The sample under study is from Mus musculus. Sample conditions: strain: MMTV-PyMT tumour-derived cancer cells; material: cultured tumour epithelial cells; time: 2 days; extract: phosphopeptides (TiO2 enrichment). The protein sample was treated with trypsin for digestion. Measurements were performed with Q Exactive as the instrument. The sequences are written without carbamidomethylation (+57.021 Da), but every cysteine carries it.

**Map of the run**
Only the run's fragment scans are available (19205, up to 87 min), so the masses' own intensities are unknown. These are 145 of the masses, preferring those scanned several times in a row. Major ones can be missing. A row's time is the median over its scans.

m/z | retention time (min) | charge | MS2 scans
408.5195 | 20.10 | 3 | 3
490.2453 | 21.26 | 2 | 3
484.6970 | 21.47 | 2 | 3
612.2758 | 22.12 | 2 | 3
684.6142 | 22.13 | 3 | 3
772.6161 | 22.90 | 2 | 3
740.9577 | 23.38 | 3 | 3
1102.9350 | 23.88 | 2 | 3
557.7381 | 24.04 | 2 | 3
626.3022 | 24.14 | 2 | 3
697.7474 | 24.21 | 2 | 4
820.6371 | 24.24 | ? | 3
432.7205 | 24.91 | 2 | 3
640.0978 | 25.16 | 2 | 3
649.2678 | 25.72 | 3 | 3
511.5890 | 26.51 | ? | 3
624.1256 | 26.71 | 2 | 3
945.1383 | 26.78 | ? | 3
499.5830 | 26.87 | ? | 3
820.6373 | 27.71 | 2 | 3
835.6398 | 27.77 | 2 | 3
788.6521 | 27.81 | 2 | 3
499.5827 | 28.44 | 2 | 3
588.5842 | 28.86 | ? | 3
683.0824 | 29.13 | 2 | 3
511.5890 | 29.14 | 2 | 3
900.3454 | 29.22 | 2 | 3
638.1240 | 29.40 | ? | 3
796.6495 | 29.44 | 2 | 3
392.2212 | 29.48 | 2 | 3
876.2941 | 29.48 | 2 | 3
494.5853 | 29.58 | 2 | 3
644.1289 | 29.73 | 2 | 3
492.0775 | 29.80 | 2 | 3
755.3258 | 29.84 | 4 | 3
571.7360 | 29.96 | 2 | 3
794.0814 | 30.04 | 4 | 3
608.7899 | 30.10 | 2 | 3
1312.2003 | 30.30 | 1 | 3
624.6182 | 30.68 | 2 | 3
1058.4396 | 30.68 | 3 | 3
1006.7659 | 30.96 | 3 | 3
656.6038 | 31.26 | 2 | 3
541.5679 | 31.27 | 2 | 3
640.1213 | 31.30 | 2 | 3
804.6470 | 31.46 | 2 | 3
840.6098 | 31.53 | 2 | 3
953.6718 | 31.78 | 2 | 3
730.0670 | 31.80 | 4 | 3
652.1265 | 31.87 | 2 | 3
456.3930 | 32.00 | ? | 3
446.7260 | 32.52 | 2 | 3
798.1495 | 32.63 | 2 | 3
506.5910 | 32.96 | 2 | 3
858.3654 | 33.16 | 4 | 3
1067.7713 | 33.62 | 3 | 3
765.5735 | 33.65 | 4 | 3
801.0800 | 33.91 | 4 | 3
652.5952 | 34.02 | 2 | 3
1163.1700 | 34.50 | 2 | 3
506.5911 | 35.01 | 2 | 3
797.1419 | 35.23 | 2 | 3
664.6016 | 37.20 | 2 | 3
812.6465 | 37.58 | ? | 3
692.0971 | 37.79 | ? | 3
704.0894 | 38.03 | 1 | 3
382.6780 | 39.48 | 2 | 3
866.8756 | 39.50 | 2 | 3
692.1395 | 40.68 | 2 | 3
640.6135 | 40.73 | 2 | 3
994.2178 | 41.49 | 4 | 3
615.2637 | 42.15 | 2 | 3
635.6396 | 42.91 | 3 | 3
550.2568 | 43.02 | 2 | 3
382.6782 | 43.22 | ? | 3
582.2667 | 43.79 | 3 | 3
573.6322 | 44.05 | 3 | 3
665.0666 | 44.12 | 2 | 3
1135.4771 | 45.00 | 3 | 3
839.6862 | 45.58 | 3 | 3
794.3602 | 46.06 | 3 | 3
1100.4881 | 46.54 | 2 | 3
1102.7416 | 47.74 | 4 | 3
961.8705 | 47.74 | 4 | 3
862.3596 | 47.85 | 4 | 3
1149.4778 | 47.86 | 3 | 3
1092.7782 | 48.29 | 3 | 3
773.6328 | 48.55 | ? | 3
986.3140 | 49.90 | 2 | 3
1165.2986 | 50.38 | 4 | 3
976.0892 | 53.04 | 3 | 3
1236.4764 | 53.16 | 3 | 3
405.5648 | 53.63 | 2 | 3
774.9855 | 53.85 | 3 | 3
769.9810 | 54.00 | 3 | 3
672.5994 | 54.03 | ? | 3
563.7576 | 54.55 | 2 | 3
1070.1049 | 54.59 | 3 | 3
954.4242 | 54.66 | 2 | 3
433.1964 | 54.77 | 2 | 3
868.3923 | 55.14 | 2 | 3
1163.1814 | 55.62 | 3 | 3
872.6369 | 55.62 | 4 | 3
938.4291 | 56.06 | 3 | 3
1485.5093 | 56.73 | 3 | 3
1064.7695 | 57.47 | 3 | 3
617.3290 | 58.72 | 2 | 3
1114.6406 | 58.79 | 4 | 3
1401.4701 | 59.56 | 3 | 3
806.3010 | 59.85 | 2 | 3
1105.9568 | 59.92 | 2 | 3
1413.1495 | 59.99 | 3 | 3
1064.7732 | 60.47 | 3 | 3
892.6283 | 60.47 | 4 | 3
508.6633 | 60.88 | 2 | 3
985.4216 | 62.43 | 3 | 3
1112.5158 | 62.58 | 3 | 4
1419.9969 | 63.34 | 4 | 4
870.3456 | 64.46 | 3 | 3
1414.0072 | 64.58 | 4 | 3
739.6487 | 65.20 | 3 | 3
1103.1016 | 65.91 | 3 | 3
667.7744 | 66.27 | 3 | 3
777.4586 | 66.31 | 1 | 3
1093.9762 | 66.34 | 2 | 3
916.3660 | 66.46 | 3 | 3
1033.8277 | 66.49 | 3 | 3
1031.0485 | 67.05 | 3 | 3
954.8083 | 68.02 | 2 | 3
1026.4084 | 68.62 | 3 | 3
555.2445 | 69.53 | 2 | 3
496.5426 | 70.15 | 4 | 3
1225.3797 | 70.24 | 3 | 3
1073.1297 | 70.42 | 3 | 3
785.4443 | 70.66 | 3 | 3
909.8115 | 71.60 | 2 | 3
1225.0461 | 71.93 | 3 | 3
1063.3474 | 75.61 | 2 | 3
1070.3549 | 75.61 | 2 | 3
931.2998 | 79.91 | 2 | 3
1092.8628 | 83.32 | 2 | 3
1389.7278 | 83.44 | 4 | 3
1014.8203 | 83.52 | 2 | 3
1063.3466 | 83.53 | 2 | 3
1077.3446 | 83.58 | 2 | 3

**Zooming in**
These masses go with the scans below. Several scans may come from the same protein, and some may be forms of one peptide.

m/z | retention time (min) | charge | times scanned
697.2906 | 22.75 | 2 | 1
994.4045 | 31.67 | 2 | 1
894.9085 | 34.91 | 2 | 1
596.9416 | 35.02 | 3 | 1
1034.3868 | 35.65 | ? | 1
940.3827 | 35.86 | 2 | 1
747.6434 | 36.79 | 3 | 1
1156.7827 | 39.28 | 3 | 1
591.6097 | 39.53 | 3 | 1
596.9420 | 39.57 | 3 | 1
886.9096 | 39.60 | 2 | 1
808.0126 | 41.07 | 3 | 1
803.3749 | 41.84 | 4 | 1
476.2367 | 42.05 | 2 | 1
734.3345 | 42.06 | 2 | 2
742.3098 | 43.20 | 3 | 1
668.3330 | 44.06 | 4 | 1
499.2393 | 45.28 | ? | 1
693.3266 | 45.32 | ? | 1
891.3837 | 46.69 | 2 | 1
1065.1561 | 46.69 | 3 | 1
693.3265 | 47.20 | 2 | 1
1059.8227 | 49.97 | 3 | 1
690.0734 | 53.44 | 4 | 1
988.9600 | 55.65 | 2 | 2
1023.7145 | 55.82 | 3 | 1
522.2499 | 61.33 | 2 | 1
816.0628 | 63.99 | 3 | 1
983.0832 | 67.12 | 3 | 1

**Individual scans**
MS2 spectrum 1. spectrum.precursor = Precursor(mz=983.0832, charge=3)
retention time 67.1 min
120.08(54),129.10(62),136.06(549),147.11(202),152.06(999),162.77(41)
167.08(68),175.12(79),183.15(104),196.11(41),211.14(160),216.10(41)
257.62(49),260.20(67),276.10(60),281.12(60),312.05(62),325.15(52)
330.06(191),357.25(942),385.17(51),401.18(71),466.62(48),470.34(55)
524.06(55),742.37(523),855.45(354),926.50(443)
Matched peaks: 147.11 y1 +K | 260.20 y2 +L | 357.25 y3 +P | 470.34 y4 +I | 401.18 b3 +RED | 742.37 b6 +LLD | 855.45 b7 +L | 926.50 b8 +A | 129.10 y1-H2O | 183.15 internal IP-CO | 211.14 internal IP
Best hit: REDLLDLAES(+79.97)PNAS(+79.97)DTECGDEIPLK
Estimated confidence: tentative
Runners-up: REDLLDLAES(+79.97)PNASDT(+79.97)ECGDEIPLK [doubtful]

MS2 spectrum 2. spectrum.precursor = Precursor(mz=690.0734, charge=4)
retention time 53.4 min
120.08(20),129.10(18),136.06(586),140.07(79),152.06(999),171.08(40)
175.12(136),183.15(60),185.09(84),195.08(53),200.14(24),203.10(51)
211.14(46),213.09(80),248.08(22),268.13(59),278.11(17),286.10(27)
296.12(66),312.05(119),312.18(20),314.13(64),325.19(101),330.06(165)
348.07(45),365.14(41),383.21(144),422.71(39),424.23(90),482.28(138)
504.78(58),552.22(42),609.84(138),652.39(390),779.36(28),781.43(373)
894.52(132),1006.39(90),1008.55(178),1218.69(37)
Matched peaks: 175.12 y1 +R | 312.18 y2 +H | 383.21 y3 +A | 482.28 y4 +V | 652.39 y6 +GL | 781.43 y7 +E | 894.52 y8 +L | 1008.55 y9 +N | 504.78 y9++ | 1218.69 y11 +PL | 213.09 b2-H2O | 314.13 b3-H2O | 203.10 a2 | 325.19 internal PLN
Best hit: ETTSDPSRT(+79.97)PEEEPLNLEGLVAHR
Estimated confidence: doubtful
Runners-up: ET(+79.97)TSDPSRTPEEEPLNLEGLVAHR [doubtful]; ETTS(+79.97)DPSRTPEEEPLNLEGLVAHR [doubtful]; ETTSDPS(+79.97)RTPEEEPLNLEGLVAHR [doubtful]

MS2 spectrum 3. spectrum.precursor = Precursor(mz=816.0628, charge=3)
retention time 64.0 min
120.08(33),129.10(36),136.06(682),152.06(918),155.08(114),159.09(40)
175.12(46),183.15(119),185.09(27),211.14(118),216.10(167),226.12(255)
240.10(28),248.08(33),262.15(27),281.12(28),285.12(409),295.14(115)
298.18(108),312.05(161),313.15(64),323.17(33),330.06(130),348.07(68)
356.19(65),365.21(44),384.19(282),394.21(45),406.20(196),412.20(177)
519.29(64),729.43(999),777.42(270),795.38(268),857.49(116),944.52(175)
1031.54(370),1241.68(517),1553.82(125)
Matched peaks: 175.12 y1 +R | 262.15 y2 +S | 406.20 y4 +GS | 519.29 y5 +L | 729.43 y7 +PL | 365.21 y7++ | 857.49 y8 +Q | 944.52 y9 +S | 1031.54 y10 +S | 1241.68 y12 +PL | 1553.82 y16 | 777.42 y16++ | 216.10 b2 +SQ | 285.12 b3-H3PO4 | 384.19 b4-H3PO4 | 795.38 b8-H3PO4 | 155.08 internal PG | 183.15 internal PL-CO | 185.09 internal SP | 211.14 internal PL | 226.12 internal QP | 295.14 internal SQP-H2O | 298.18 internal SPL | 313.15 internal SQP | 412.20 internal PGAW | 159.09 immonium W
Best hit: SQS(+79.97)VPGAWPGASPLSSQPLLGSSR
Estimated confidence: fairly confident

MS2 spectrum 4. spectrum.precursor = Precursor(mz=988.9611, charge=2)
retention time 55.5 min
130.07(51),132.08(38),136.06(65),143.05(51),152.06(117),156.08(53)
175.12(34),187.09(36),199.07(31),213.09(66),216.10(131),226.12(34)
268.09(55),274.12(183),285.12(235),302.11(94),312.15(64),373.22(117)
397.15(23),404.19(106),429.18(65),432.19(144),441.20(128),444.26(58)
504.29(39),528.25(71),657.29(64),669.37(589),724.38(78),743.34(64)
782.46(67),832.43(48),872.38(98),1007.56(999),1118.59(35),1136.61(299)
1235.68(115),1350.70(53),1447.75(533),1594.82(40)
Matched peaks: 175.12 y1 +R | 373.22 y3 +PT | 444.26 y4 +A | 669.37 y6 +PQ | 782.46 y7 +L | 1007.56 y9 +PQ | 504.29 y9++ | 1136.61 y10 +E | 1235.68 y11 +V | 1350.70 y12 +D | 1447.75 y13 +P | 724.38 y13++ | 1594.82 y14 +F | 216.10 b2 +SQ | 1118.59 y10-H2O | 832.43 y15-H3PO4++ | 199.07 b2-NH3 | 285.12 b3-H3PO4 | 432.19 b4-H3PO4 | 743.34 b7-H3PO4 | 872.38 b8-H3PO4 | 213.09 internal PD | 226.12 internal PQ | 312.15 internal PDV | 441.20 internal PDVE
Best hit: SQS(+79.97)FPDVEPQLPQAPTR
Estimated confidence: confident

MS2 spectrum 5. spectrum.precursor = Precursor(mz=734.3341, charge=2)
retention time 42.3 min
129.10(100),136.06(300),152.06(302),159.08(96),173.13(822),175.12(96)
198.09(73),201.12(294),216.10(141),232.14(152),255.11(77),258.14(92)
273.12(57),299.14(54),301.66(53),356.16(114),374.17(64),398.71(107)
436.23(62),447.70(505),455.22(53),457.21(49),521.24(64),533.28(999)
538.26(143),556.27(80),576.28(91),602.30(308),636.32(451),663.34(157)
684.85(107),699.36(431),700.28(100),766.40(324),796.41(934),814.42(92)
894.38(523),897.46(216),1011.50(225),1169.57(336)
Matched peaks: 175.12 y1 +R | 232.14 y2 +G | 436.23 y4 +GF | 533.28 y5 +P | 700.28 y6 +S(+79.97) | 894.38 y8 +PP | 447.70 y8++ | 201.12 b2 +TV | 258.14 b3 +G | 602.30 y6-H3PO4 | 699.36 y7-H3PO4 | 796.41 y8-H3PO4 | 398.71 y8-H3PO4++ | 897.46 y9-H3PO4 | 1011.50 y10-H3PO4 | 1169.57 y12-H3PO4 | 455.22 b5-H2O | 556.27 b6-H2O | 173.13 a2 | 159.08 internal GT | 198.09 internal TN-H2O | 216.10 internal TN | 255.11 internal GTN-H2O | 273.12 internal GTN | 374.17 internal GTNT
Best hit: TVGTNTPPS(+79.97)PGFGR
Estimated confidence: confident

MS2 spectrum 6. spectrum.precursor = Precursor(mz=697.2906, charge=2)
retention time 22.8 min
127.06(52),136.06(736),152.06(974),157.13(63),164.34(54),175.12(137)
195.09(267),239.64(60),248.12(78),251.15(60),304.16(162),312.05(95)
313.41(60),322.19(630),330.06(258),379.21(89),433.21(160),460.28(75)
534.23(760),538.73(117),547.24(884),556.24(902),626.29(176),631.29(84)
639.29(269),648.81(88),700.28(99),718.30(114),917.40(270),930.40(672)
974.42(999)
Matched peaks: 175.12 y1 +R | 304.16 y2 +E | 433.21 y3 +E | 322.19 b3 +ALH | 379.21 b4 +G | 718.30 y6-H3PO4 | 917.40 y8-H3PO4 | 974.42 y9-H3PO4 | 556.24 y10-H3PO4++ | 157.13 a2
Best hit: ALHGAQTS(+79.97)DEER
Estimated confidence: leaning
Runners-up: ALHGAQT(+79.97)SDEER [doubtful]

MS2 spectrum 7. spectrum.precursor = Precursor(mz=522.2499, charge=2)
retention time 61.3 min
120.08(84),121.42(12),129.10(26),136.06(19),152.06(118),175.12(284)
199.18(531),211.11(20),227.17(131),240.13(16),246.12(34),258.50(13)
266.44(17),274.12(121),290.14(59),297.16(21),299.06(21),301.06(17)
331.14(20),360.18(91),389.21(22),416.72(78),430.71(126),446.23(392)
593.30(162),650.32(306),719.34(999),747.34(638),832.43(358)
Matched peaks: 175.12 y1 +R | 290.14 y2 +D | 389.21 y3 +V | 446.23 y4 +G | 593.30 y5 +F | 297.16 y5++ | 650.32 y6 +G | 227.17 b2 +LL | 719.34 y7-H3PO4 | 360.18 y7-H3PO4++ | 832.43 y8-H3PO4 | 416.72 y8-H3PO4++ | 199.18 a2 | 120.08 immonium F
Best hit: LLS(+79.97)GFGVDR
Estimated confidence: confident

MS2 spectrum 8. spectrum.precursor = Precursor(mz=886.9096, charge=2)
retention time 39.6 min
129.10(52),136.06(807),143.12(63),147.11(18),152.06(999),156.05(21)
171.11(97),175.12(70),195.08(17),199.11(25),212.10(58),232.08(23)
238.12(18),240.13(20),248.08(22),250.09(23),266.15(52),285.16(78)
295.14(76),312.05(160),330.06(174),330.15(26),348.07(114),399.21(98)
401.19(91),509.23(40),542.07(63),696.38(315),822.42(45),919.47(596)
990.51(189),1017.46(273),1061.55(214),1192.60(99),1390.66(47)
Matched peaks: 175.12 y1 +R | 399.21 y3 +SH | 696.38 y6 +PSL | 1017.46 y9 +PGS(+79.97) | 509.23 y9++ | 171.11 b2 +AV | 285.16 b3 +N | 822.42 y8-H3PO4 | 919.47 y9-H3PO4 | 990.51 y10-H3PO4 | 1061.55 y11-H3PO4 | 1192.60 y12-H3PO4 | 1390.66 y14-H3PO4 | 143.12 a2 | 199.11 internal PT | 212.10 internal NP | 240.13 internal AAP | 330.15 internal PTM | 401.19 internal PTMA
Best hit: AVNPTMAAPGS(+79.97)PSLSHR
Estimated confidence: confident

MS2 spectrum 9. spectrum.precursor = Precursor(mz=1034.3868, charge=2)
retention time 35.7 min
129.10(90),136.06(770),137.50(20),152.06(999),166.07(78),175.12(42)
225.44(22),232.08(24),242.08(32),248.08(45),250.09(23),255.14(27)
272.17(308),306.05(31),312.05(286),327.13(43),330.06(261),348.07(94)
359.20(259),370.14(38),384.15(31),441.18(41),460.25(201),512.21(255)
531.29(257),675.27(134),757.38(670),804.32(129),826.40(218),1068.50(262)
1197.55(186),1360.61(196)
Matched peaks: 175.12 y1 +R | 272.17 y2 +P | 359.20 y3 +S | 460.25 y4 +T | 531.29 y5 +A | 757.38 y7 +PE | 255.14 y2-NH3 | 826.40 y8-H3PO4 | 1068.50 y10-H3PO4 | 1197.55 y11-H3PO4 | 1360.61 y12-H3PO4 | 327.13 b4-H3PO4 | 384.15 b5-H3PO4 | 512.21 b6-H3PO4 | 675.27 b7-H3PO4 | 804.32 b8-H3PO4
Best hit: AAS(+79.97)DGQYENQS(+79.97)PEATSPR
Estimated confidence: confident

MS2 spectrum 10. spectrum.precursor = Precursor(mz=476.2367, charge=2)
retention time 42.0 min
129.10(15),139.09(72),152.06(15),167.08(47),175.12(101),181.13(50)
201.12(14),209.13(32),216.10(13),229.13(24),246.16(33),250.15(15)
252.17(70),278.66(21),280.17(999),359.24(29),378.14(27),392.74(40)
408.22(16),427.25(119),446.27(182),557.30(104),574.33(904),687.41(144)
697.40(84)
Matched peaks: 175.12 y1 +R | 246.16 y2 +A | 359.24 y3 +L | 446.27 y4 +S | 574.33 y5 +Q | 687.41 y6 +L | 392.74 y7++ +P | 378.14 b3 +S(+79.97)PL | 229.13 y2-NH3 | 557.30 y5-NH3 | 278.66 y5-H2O++ | 167.08 b2-H3PO4 | 280.17 b3-H3PO4 | 408.22 b4-H3PO4 | 427.25 precursor-H3PO4++ | 201.12 internal SL | 216.10 internal QS
Best hit: S(+79.97)PLQSLAR
Estimated confidence: confident

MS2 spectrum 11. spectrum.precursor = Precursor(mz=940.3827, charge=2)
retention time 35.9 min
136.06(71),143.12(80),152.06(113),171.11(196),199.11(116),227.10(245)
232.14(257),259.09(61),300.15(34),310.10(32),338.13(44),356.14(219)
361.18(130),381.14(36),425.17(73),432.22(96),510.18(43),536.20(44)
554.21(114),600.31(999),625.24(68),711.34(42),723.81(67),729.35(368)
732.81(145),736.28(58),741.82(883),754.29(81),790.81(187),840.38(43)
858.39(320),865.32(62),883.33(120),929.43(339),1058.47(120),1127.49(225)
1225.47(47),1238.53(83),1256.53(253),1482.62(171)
Matched peaks: 232.14 y2 +GR | 361.18 y3 +E | 432.22 y4 +A | 600.31 y6 +PA | 729.35 y7 +E | 858.39 y8 +E | 929.43 y9 +A | 1058.47 y10 +E | 1225.47 y11 +S(+79.97) | 790.81 y14++ +PEE | 171.11 b2 +VA | 300.15 b3 +E | 711.34 y7-H2O | 840.38 y8-H2O | 1127.49 y11-H3PO4 | 1256.53 y12-H3PO4 | 1482.62 y14-H3PO4 | 741.82 y14-H3PO4++ | 143.12 a2 | 199.11 internal EP-CO | 227.10 internal EP | 259.09 internal EE | 338.13 internal EPE-H2O | 356.14 internal EPE
Best hit: VAEPEES(+79.97)EAEEPAAEGR
Estimated confidence: confident

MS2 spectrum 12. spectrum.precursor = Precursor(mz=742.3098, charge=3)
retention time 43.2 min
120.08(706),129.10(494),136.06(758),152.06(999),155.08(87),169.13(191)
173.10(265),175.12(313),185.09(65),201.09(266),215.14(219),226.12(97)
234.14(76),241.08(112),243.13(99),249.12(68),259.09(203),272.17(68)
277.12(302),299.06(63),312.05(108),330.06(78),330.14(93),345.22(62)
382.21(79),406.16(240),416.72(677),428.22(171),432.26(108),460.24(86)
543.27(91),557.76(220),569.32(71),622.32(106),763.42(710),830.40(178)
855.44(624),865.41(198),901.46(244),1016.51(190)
Matched peaks: 175.12 y1 +R | 345.22 y3 +VA | 432.26 y4 +S | 569.32 y5 +H | 763.42 y7 +PP | 382.21 y7++ | 557.76 y10++ +PSS(+79.97) | 201.09 b2 +EA | 416.72 y8-H3PO4++ | 460.24 y9-H3PO4++ | 1016.51 y10-H3PO4 | 330.14 b3-H2O | 406.16 internal FEE | 120.08 immonium F
Best hit: EAFEEMEGTSPSS(+79.97)PPHSVAR
Estimated confidence: leaning
Runners-up: EAFEEMEGTSPS(+79.97)SPPHSVAR [doubtful]

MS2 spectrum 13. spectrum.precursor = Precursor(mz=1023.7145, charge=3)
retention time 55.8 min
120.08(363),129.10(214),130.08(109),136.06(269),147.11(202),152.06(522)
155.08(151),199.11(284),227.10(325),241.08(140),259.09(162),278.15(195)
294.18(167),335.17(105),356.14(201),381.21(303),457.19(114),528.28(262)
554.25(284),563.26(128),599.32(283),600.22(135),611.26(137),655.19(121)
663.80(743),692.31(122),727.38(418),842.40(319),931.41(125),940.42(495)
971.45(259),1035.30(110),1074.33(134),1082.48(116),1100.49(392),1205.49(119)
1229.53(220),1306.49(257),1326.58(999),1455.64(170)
Matched peaks: 147.11 y1 +K | 294.18 y2 +F | 381.21 y3 +S | 528.28 y4 +F | 599.32 y5 +A | 727.38 y7 +GA | 842.40 y8 +D | 971.45 y9 +E | 1100.49 y10 +E | 1229.53 y11 +E | 1326.58 y12 +P | 663.80 y12++ | 1455.64 y13 +E | 940.42 y17++ | 129.10 y1-H2O | 130.08 y1-NH3 | 1082.48 y10-H2O | 931.41 y17-H2O++ | 155.08 internal GP | 199.11 internal PT | 227.10 internal EP | 241.08 internal EE-H2O | 259.09 internal EE | 356.14 internal EEP | 457.19 internal PTEE | 554.25 internal PPTEE | 600.22 internal PEEED | 120.08 immonium F
Best hit: QDEDS(+79.97)DSEM(+15.99)GPPTEEPEEEDGAAFSFK
Estimated confidence: tentative
Runners-up: QDEDSDS(+79.97)EM(+15.99)GPPTEEPEEEDGAAFSFK [tentative]

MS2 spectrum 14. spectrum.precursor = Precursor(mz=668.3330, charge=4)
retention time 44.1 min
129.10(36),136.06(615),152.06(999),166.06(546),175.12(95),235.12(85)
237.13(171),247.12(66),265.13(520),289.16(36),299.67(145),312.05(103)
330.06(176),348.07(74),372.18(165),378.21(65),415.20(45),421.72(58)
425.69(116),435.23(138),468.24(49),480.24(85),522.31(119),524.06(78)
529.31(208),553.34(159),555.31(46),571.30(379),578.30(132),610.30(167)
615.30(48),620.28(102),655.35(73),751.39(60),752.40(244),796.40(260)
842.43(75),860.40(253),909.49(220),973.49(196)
Matched peaks: 175.12 y1 +R | 529.31 y5 | 425.69 y8++ +PGS(+79.97) | 610.30 y18+++ | 235.12 b2 +HP | 615.30 b6 | 372.18 b7++ +Q | 842.43 b8 +V | 421.72 b8++ | 299.67 y6-H3PO4++ | 655.35 y7-H3PO4 | 752.40 y8-H3PO4 | 751.39 b15-H2O++
Best hit: HPVGSHQVPGLHSSVVTTPGS(+79.97)PSLGR
Estimated confidence: fairly confident

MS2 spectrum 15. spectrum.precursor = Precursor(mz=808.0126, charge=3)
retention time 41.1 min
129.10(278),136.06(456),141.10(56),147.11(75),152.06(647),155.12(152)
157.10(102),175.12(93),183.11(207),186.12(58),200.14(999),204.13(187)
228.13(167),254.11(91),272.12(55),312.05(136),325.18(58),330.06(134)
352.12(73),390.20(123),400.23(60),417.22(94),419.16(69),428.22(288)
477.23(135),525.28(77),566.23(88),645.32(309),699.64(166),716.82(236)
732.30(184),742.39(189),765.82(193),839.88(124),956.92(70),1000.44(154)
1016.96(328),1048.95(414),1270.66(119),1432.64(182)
Matched peaks: 147.11 y1 +K | 204.13 y2 +G | 390.20 y4 +GE | 477.23 y5 +S | 645.32 y7 +PA | 732.30 y21+++ | 228.13 b2 +NL | 325.18 b3 +P | 129.10 y1-H2O | 186.12 y2-H2O | 1432.64 y15-H3PO4 | 716.82 y15-H3PO4++ | 839.88 y17-H3PO4++ | 956.92 y19-H3PO4++ | 1000.44 y20-H3PO4++ | 1048.95 y21-H3PO4++ | 200.14 a2 | 254.11 internal PSS-H2O | 272.12 internal PSS | 419.16 internal PSSM(+15.99) | 566.23 internal PSSM(+15.99)F
Best hit: NLPSSM(+15.99)FVSSDDASRS(+79.97)PASGEGK
Estimated confidence: tentative
Runners-up: NLPSSM(+15.99)FVSSDDAS(+79.97)RSPASGEGK [doubtful]; NLPSSM(+15.99)FVSS(+79.97)DDASRSPASGEGK [doubtful]; NLPSSM(+15.99)FVS(+79.97)SDDASRSPASGEGK [doubtful]

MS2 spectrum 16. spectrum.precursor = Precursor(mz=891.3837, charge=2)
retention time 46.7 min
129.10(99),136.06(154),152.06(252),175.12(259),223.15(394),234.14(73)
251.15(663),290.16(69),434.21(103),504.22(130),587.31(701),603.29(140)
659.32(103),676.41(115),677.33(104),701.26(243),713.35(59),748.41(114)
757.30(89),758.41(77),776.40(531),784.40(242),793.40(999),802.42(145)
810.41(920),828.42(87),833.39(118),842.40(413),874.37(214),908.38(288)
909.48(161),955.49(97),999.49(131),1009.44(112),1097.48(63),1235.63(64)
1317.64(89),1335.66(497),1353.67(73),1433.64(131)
Matched peaks: 175.12 y1 +R | 587.31 y5 | 908.38 y8 +PGS(+79.97) | 251.15 b2 +HL | 874.37 b9 | 713.35 y7-H3PO4 | 810.41 y8-H3PO4 | 909.48 y9-H3PO4 | 1433.64 y15-H3PO4 | 290.16 b3-H2O | 434.21 b5-H3PO4 | 677.33 b8-H3PO4 | 757.30 b8-H2O | 776.40 b9-H3PO4 | 1097.48 b12-H3PO4 | 223.15 a2 | 842.40 precursor-H3PO4++
Best hit: HLGGS(+79.97)GSVVPGS(+79.97)PSLDR
Estimated confidence: tentative
Runners-up: HLGGSGS(+79.97)VVPGS(+79.97)PSLDR [doubtful]

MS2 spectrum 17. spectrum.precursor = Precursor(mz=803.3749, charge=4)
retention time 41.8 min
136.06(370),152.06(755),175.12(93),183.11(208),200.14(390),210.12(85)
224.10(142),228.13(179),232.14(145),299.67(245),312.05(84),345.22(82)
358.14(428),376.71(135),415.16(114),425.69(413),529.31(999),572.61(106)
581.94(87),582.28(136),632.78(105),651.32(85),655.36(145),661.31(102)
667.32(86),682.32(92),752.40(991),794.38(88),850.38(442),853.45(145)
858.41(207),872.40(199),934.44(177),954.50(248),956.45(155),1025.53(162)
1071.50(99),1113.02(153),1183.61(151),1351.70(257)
Matched peaks: 175.12 y1 +R | 232.14 y2 +G | 345.22 y3 +L | 529.31 y5 +PS | 850.38 y8 +PGS(+79.97) | 425.69 y8++ | 228.13 b2 +QV | 299.67 y6-H3PO4++ | 655.36 y7-H3PO4 | 752.40 y8-H3PO4 | 376.71 y8-H3PO4++ | 853.45 y9-H3PO4 | 954.50 y10-H3PO4 | 1025.53 y11-H3PO4 | 1183.61 y13-H3PO4 | 1351.70 y15-H3PO4 | 210.12 b2-H2O | 358.14 b3-NH3 | 415.16 b4-NH3 | 632.78 b13-H2O++ | 682.32 b14-H2O++ | 872.40 b18-H2O++ | 1071.50 b23-NH3++ | 200.14 a2
Best hit: QVM(+15.99)GPSGPGFHGNVVSGHPASAATTPGS(+79.97)PSLGR
Estimated confidence: fairly confident

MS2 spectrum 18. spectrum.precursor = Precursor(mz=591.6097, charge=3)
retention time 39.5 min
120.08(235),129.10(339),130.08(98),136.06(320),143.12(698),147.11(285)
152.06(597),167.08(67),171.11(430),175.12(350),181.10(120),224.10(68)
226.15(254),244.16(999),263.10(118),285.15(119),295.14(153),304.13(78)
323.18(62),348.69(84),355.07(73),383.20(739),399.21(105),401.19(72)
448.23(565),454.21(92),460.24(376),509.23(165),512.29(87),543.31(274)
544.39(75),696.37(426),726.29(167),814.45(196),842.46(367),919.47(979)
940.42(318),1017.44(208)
Same neutral mass as scan 8, in a different charge state and at about the same time. Shared peaks include scan 8's b2, b3, y1, y3, y6, y9 and y9++.
Matched peaks: 175.12 y1 +R | 399.21 y3 +SH | 512.29 y4 +L | 696.37 y6 +PS | 348.69 y6++ | 1017.44 y9 +PGS(+79.97) | 509.23 y9++ | 171.11 b2 +AV | 285.15 b3 +N | 383.20 y7-H3PO4++ | 919.47 y9-H3PO4 | 460.24 y9-H3PO4++ | 143.12 a2 | 304.13 internal TMA
Best hit: AVNPTMAAPGS(+79.97)PSLSHR
Estimated confidence: confident

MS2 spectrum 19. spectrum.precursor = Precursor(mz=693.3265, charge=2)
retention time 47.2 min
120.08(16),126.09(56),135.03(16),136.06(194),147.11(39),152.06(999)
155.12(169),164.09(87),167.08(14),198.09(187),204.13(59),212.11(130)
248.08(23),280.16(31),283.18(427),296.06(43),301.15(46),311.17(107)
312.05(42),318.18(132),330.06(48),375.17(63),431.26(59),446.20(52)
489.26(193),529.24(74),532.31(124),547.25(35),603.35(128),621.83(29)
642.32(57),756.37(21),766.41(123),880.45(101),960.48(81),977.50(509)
Matched peaks: 147.11 y1 +K | 204.13 y2 +G | 318.18 y3 +N | 431.26 y4 +I | 532.31 y5 +T | 603.35 y6 +A | 766.41 y7 +Y | 880.45 y8 +N | 977.50 y9 +P | 489.26 y9++ | 296.06 b3 +AGS(+79.97) | 301.15 y3-NH3 | 960.48 y9-NH3 | 198.09 b3-H3PO4 | 311.17 b4-H3PO4 | 756.37 b8-H3PO4 | 375.17 internal PNY | 446.20 internal PNYA | 547.25 internal PNYAT
Best hit: AGS(+79.97)LPNYATINGK
Estimated confidence: confident

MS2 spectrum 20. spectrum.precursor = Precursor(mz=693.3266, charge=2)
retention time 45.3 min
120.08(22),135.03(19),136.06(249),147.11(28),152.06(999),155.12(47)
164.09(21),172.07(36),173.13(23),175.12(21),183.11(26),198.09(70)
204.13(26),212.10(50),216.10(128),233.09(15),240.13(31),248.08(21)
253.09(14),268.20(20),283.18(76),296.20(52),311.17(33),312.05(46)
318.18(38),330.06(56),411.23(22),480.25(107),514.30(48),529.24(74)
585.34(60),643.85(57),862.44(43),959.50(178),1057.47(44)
The same precursor as scan 19, but 2 min earlier. A modification may sit on another residue here, which would move the fragments between the two sites. Shared peaks include scan 19's y1, y2 and y3.
Matched peaks: 147.11 y1 +K | 204.13 y2 +G | 318.18 y3 +N | 1057.47 y9 | 529.24 y9++ | 216.10 b3 +AGS | 514.30 y5-H3PO4 | 585.34 y6-H3PO4 | 862.44 y8-H3PO4 | 959.50 y9-H3PO4 | 480.25 y9-H3PO4++ | 198.09 b3-H2O | 311.17 b4-H2O
Best hit: AGSLPNYAT(+79.97)INGK
Estimated confidence: confident

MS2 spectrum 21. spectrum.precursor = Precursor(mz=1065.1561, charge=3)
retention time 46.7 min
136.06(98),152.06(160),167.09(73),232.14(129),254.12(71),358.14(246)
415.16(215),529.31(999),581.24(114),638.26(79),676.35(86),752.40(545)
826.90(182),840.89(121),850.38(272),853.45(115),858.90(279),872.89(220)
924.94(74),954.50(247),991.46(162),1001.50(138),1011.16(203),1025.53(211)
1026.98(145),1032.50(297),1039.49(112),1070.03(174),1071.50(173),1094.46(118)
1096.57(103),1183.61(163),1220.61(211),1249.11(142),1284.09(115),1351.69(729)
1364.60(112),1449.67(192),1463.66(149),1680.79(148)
Compared with scan 17, this peptide measures about 17.02 Da lighter. The peaks in common include scan 17's y2, y5 and y8.
Matched peaks: 232.14 y2 +GR | 529.31 y5 +PSL | 850.38 y8 +PGS(+79.97) | 1449.67 y15 | 358.14 b3 +(-17.03)-QVM(+15.99) | 415.16 b4 +G | 1094.46 b11 | 1364.60 b14 +GNV | 1463.66 b15 +V | 872.89 b18++ +SGH | 1071.50 b23++ | 752.40 y8-H3PO4 | 853.45 y9-H3PO4 | 954.50 y10-H3PO4 | 1025.53 y11-H3PO4 | 1096.57 y12-H3PO4 | 1183.61 y13-H3PO4 | 1351.69 y15-H3PO4 | 676.35 y15-H3PO4++ | 1001.50 y22-H3PO4++ | 1070.03 y23-H3PO4++ | 1220.61 y26-H3PO4++ | 1249.11 y27-H3PO4++ | 581.24 b6-H2O | 638.26 b7-H2O | 1680.79 b18-CH4SO | 991.46 b21-H2O++ | 1284.09 b28-H3PO4++ | 1032.50 precursor-H3PO4+++
Best hit: (-17.03)-QVM(+15.99)GPSGPGFHGNVVSGHPASAATTPGS(+79.97)PSLGR
Estimated confidence: confident

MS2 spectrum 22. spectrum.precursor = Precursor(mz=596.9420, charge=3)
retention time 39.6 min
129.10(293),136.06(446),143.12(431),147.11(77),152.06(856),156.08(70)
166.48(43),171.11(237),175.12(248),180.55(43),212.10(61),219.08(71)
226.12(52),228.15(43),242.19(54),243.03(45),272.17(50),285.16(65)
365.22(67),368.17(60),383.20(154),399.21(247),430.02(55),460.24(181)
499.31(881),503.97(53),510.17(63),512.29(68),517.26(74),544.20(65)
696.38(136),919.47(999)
Relative to scan 18, this peptide measures about 16.00 Da heavier. The peaks in common include that scan's b2, b3, y1, y3, y4 and y6.
Matched peaks: 175.12 y1 +R | 399.21 y3 +SH | 512.29 y4 +L | 696.38 y6 +PS | 171.11 b2 +AV | 285.16 b3 +N | 383.20 y7-H3PO4++ | 919.47 y9-H3PO4 | 460.24 y9-H3PO4++ | 143.12 a2 | 212.10 internal NP | 219.08 internal M(+15.99)A | 226.12 internal APG
Best hit: AVNPTM(+15.99)AAPGS(+79.97)PSLSHR
Estimated confidence: confident

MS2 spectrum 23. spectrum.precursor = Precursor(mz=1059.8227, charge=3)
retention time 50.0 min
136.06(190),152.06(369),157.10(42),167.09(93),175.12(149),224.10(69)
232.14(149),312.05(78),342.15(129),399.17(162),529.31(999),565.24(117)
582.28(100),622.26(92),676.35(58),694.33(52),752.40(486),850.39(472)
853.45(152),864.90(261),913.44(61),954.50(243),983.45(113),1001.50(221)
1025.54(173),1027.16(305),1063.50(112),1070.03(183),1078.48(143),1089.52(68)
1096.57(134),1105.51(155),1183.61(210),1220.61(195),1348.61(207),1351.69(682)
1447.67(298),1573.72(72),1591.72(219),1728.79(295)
Against scan 21, this peptide measures about 16.00 Da lighter. Recurring here: that scan's y2, y5 and y8. Shifted by that mass: that scan's b3 to 342.15, b4 to 399.17, b11 to 1078.48, b14 to 1348.61, b15 to 1447.67.
Matched peaks: 175.12 y1 +R | 232.14 y2 +G | 529.31 y5 +PSL | 850.39 y8 +PGS(+79.97) | 342.15 b3 +(-17.03)-QVM | 399.17 b4 +G | 1078.48 b11 | 1348.61 b14 +GNV | 1447.67 b15 +V | 1591.72 b17 +SG | 1728.79 b18 +H | 864.90 b18++ | 1063.50 b23++ | 752.40 y8-H3PO4 | 853.45 y9-H3PO4 | 954.50 y10-H3PO4 | 1025.54 y11-H3PO4 | 1105.51 y11-H2O | 1096.57 y12-H3PO4 | 1183.61 y13-H3PO4 | 1351.69 y15-H3PO4 | 676.35 y15-H3PO4++ | 1001.50 y22-H3PO4++ | 1070.03 y23-H3PO4++ | 1220.61 y26-H3PO4++ | 565.24 b6-H2O | 622.26 b7-H2O | 1573.72 b17-H2O | 983.45 b21-H2O++ | 1027.16 precursor-H3PO4+++
Best hit: (-17.03)-QVMGPSGPGFHGNVVSGHPASAATTPGS(+79.97)PSLGR
Estimated confidence: confident

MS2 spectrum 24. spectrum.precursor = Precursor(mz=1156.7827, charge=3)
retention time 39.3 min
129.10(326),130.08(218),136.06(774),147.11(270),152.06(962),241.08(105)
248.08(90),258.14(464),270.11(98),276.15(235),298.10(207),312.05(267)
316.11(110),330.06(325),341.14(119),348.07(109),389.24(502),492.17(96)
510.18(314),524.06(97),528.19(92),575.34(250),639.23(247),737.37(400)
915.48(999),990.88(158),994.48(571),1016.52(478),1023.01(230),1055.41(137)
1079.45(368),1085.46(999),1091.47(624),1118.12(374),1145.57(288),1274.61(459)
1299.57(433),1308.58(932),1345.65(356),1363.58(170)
Matched peaks: 147.11 y1 +K | 276.15 y2 +E | 389.24 y3 +L | 575.34 y5 +SV | 915.48 y8 +PNE | 1016.52 y9 +T | 1145.57 y10 +E | 1274.61 y11 +E | 1345.65 y12 +A | 737.37 y13++ +K | 994.48 y17++ | 316.11 b3 +EGE | 129.10 y1-H2O | 130.08 y1-NH3 | 258.14 y2-H2O | 1308.58 y23-H3PO4++ | 298.10 b3-H2O | 528.19 b5-H3PO4 | 341.14 internal PNE
Best hit: EGEET(+79.97)EGS(+79.97)EEEDRENDKAEETPNESVLEK
Estimated confidence: confident

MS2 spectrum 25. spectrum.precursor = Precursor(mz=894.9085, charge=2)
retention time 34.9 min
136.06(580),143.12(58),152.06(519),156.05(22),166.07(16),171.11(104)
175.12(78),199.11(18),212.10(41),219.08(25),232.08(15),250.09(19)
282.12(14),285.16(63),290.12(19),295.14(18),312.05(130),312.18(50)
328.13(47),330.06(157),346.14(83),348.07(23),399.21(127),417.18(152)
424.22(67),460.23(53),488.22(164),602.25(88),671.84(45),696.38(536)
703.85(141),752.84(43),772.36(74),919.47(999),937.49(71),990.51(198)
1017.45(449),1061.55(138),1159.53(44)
The same neutral mass as scan 22, in a different charge state, but 5 min earlier. The peaks in common include that scan's b2, b3, y1, y3 and y6.
Matched peaks: 175.12 y1 +R | 312.18 y2 +H | 399.21 y3 +S | 696.38 y6 +PSL | 1017.45 y9 +PGS(+79.97) | 1159.53 y11 +AA | 752.84 y14++ +PTM(+15.99) | 171.11 b2 +AV | 285.16 b3 +N | 772.36 b8 | 919.47 y9-H3PO4 | 990.51 y10-H3PO4 | 1061.55 y11-H3PO4 | 703.85 y14-H3PO4++ | 143.12 a2 | 199.11 internal PT | 212.10 internal NP | 219.08 internal M(+15.99)A | 290.12 internal M(+15.99)AA | 328.13 internal PTM(+15.99)-H2O | 346.14 internal PTM(+15.99) | 417.18 internal PTM(+15.99)A | 488.22 internal PTM(+15.99)AA
Best hit: AVNPTM(+15.99)AAPGS(+79.97)PSLSHR
Estimated confidence: confident

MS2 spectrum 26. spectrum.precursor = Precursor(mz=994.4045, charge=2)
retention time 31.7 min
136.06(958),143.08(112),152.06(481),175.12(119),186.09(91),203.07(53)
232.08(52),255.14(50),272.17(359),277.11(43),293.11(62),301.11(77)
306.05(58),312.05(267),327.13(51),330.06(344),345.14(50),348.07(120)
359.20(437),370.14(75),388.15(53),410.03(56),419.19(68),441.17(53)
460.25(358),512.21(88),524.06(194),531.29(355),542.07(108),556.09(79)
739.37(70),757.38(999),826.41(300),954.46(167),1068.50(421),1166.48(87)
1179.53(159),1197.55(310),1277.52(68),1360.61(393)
Compared with scan 9, the neutral mass is about 79.96 Da lighter. Shared peaks include scan 9's y1, y2, y3, y4, y5 and y7.
Matched peaks: 175.12 y1 +R | 272.17 y2 +P | 359.20 y3 +S | 460.25 y4 +T | 531.29 y5 +A | 757.38 y7 +PE | 1166.48 y10 +NQS(+79.97) | 143.08 b2 +AA | 345.14 b4 +SD | 255.14 y2-NH3 | 739.37 y7-H2O | 826.41 y8-H3PO4 | 954.46 y9-H3PO4 | 1068.50 y10-H3PO4 | 1197.55 y11-H3PO4 | 1277.52 y11-H2O | 1360.61 y12-H3PO4 | 327.13 b4-H2O | 512.21 b6-H2O | 186.09 internal GQ | 203.07 internal SD | 293.11 internal YE | 301.11 internal DGQ | 388.15 internal SDGQ
Best hit: AASDGQYENQS(+79.97)PEATSPR
Estimated confidence: confident

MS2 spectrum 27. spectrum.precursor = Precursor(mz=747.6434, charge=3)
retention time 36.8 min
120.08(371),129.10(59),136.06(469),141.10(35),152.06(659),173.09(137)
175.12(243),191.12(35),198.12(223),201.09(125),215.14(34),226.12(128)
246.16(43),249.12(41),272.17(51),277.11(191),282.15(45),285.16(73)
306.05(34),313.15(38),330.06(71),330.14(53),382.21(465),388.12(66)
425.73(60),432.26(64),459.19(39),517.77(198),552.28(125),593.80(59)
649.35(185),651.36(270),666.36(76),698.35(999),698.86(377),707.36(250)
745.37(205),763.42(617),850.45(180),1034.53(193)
Matched peaks: 175.12 y1 +R | 246.16 y2 +A | 432.26 y4 +SV | 285.16 y5++ +H | 666.36 y6 +P | 763.42 y7 +P | 382.21 y7++ | 850.45 y8 +S | 425.73 y8++ | 1034.53 y10 +PS | 517.77 y10++ | 201.09 b2 +EA | 552.28 y5-NH3 | 649.35 y6-NH3 | 330.14 b3-H2O | 459.19 b4-H2O | 173.09 a2 | 120.08 immonium F
Best hit: EAFEEM(+15.99)EGTS(+79.97)PSSPPHSVAR
Estimated confidence: fairly confident

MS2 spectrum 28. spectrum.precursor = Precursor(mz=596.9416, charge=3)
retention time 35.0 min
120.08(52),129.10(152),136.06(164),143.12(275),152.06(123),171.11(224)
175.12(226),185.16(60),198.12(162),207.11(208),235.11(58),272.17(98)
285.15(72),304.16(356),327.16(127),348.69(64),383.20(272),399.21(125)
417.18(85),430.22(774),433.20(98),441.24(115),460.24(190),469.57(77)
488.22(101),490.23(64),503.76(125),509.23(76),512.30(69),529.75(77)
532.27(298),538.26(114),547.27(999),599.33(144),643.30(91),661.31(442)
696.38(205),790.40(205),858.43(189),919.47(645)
The same neutral mass as scan 25, at another charge and at about the same time. The peaks in common include that scan's b2, b3, y1, y3 and y6.
Matched peaks: 175.12 y1 +R | 399.21 y3 +SH | 512.30 y4 +L | 599.33 y5 +S | 696.38 y6 +P | 348.69 y6++ | 509.23 y9++ +PGS(+79.97) | 171.11 b2 +AV | 285.15 b3 +N | 383.20 y7-H3PO4++ | 919.47 y9-H3PO4 | 460.24 y9-H3PO4++ | 143.12 a2 | 417.18 internal PTM(+15.99)A | 488.22 internal PTM(+15.99)AA
Best hit: AVNPTM(+15.99)AAPGS(+79.97)PSLSHR
Estimated confidence: confident

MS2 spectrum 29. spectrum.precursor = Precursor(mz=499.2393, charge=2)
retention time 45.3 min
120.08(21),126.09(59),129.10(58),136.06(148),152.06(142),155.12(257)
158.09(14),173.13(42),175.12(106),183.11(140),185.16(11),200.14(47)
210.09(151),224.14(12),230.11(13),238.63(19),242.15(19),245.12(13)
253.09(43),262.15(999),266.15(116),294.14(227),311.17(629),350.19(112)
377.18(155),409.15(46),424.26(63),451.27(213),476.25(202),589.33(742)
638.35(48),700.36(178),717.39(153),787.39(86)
Matched peaks: 175.12 y1 +R | 262.15 y2 +S | 377.18 y3 +D | 476.25 y4 +V | 238.63 y4++ | 589.33 y5 +L | 717.39 y6 +Q | 409.15 b3 +S(+79.97)LQ | 158.09 y1-NH3 | 245.12 y2-NH3 | 230.11 y4-NH3++ | 700.36 y6-NH3 | 350.19 y6-H2O++ | 183.11 b2-H3PO4 | 311.17 b3-H3PO4 | 424.26 b4-H3PO4 | 638.35 b6-H3PO4 | 253.09 a2 | 242.15 internal LQ
Best hit: S(+79.97)LQLVDSR
Estimated confidence: confident

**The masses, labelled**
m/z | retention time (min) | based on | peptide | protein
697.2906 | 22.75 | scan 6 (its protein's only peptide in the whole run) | ALHGAQTS(+79.97)DEER (site uncertain) | Slirp (rests on one peptide)
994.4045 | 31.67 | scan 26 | AASDGQYENQS(+79.97)PEATSPR | Tns1
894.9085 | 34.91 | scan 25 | AVNPTM(+15.99)AAPGS(+79.97)PSLSHR | Tns1
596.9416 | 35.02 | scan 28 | AVNPTM(+15.99)AAPGS(+79.97)PSLSHR | Tns1
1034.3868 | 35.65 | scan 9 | AAS(+79.97)DGQYENQS(+79.97)PEATSPR | Tns1
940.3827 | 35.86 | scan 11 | VAEPEES(+79.97)EAEEPAAEGR | Mxra7
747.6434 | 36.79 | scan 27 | EAFEEM(+15.99)EGTS(+79.97)PSSPPHSVAR | Tns1
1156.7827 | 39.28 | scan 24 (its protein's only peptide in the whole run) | EGEET(+79.97)EGS(+79.97)EEEDRENDKAEETPNESVLEK | Nasp (rests on one peptide)
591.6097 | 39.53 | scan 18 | AVNPTMAAPGS(+79.97)PSLSHR | Tns1
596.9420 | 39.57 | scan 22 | AVNPTM(+15.99)AAPGS(+79.97)PSLSHR | Tns1
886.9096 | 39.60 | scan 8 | AVNPTMAAPGS(+79.97)PSLSHR | Tns1
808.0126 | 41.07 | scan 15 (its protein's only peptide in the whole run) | NLPSSM(+15.99)FVSSDDASRS(+79.97)PASGEGK (site uncertain) | Dbr1 (rests on one peptide)
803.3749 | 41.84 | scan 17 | QVM(+15.99)GPSGPGFHGNVVSGHPASAATTPGS(+79.97)PSLGR | Tns1
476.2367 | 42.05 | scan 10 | S(+79.97)PLQSLAR | Tns1
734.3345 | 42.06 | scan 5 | TVGTNTPPS(+79.97)PGFGR | Tns1
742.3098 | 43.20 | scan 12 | EAFEEMEGTSPSS(+79.97)PPHSVAR (site uncertain) | Tns1
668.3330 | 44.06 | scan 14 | HPVGSHQVPGLHSSVVTTPGS(+79.97)PSLGR | Tns1
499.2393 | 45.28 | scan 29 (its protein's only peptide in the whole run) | S(+79.97)LQLVDSR | Dock5 (rests on one peptide)
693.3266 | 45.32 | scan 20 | AGSLPNYAT(+79.97)INGK | Tns1
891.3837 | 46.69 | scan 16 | HLGGS(+79.97)GSVVPGS(+79.97)PSLDR (site uncertain) | Tns1
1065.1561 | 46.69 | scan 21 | (-17.03)-QVM(+15.99)GPSGPGFHGNVVSGHPASAATTPGS(+79.97)PSLGR | Tns1
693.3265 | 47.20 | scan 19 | AGS(+79.97)LPNYATINGK | Tns1
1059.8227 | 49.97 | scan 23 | (-17.03)-QVMGPSGPGFHGNVVSGHPASAATTPGS(+79.97)PSLGR | Tns1
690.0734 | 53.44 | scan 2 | ETTSDPSRT(+79.97)PEEEPLNLEGLVAHR (only a guess) | Tns1, if the peptide is right
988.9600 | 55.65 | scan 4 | SQS(+79.97)FPDVEPQLPQAPTR | Tns1
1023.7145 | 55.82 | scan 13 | QDEDS(+79.97)DSEM(+15.99)GPPTEEPEEEDGAAFSFK (site uncertain) | Mxra7
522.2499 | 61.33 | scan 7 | LLS(+79.97)GFGVDR | Tns1
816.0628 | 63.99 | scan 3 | SQS(+79.97)VPGAWPGASPLSSQPLLGSSR | Tns1
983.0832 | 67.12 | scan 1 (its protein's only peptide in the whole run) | REDLLDLAES(+79.97)PNAS(+79.97)DTECGDEIPLK (site uncertain) | Gramd4 (rests on one peptide)

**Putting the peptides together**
- Scans 3, 4, 5, 7, 8, 9, 10, 12, 14, 16, 17, 18, 19, 20, 21, 22, 23, 25, 26, 27 and 28: 12 peptides of Tensin-1 (Tns1, E9Q0S6). These scans cover residues 614-622, 790-806, 836-843, 897-920, 1052-1069, 1106-1125, 1338-1351, 1353-1428, 1457-1473 and 1552-1564 of its 1888 residues. Scan 2 may belong here too.
- Scans 11 and 13: 2 peptides of Matrix-remodeling-associated protein 7 (Mxra7, Q9CZH7). These scans cover residues 73-116 of its 178 residues.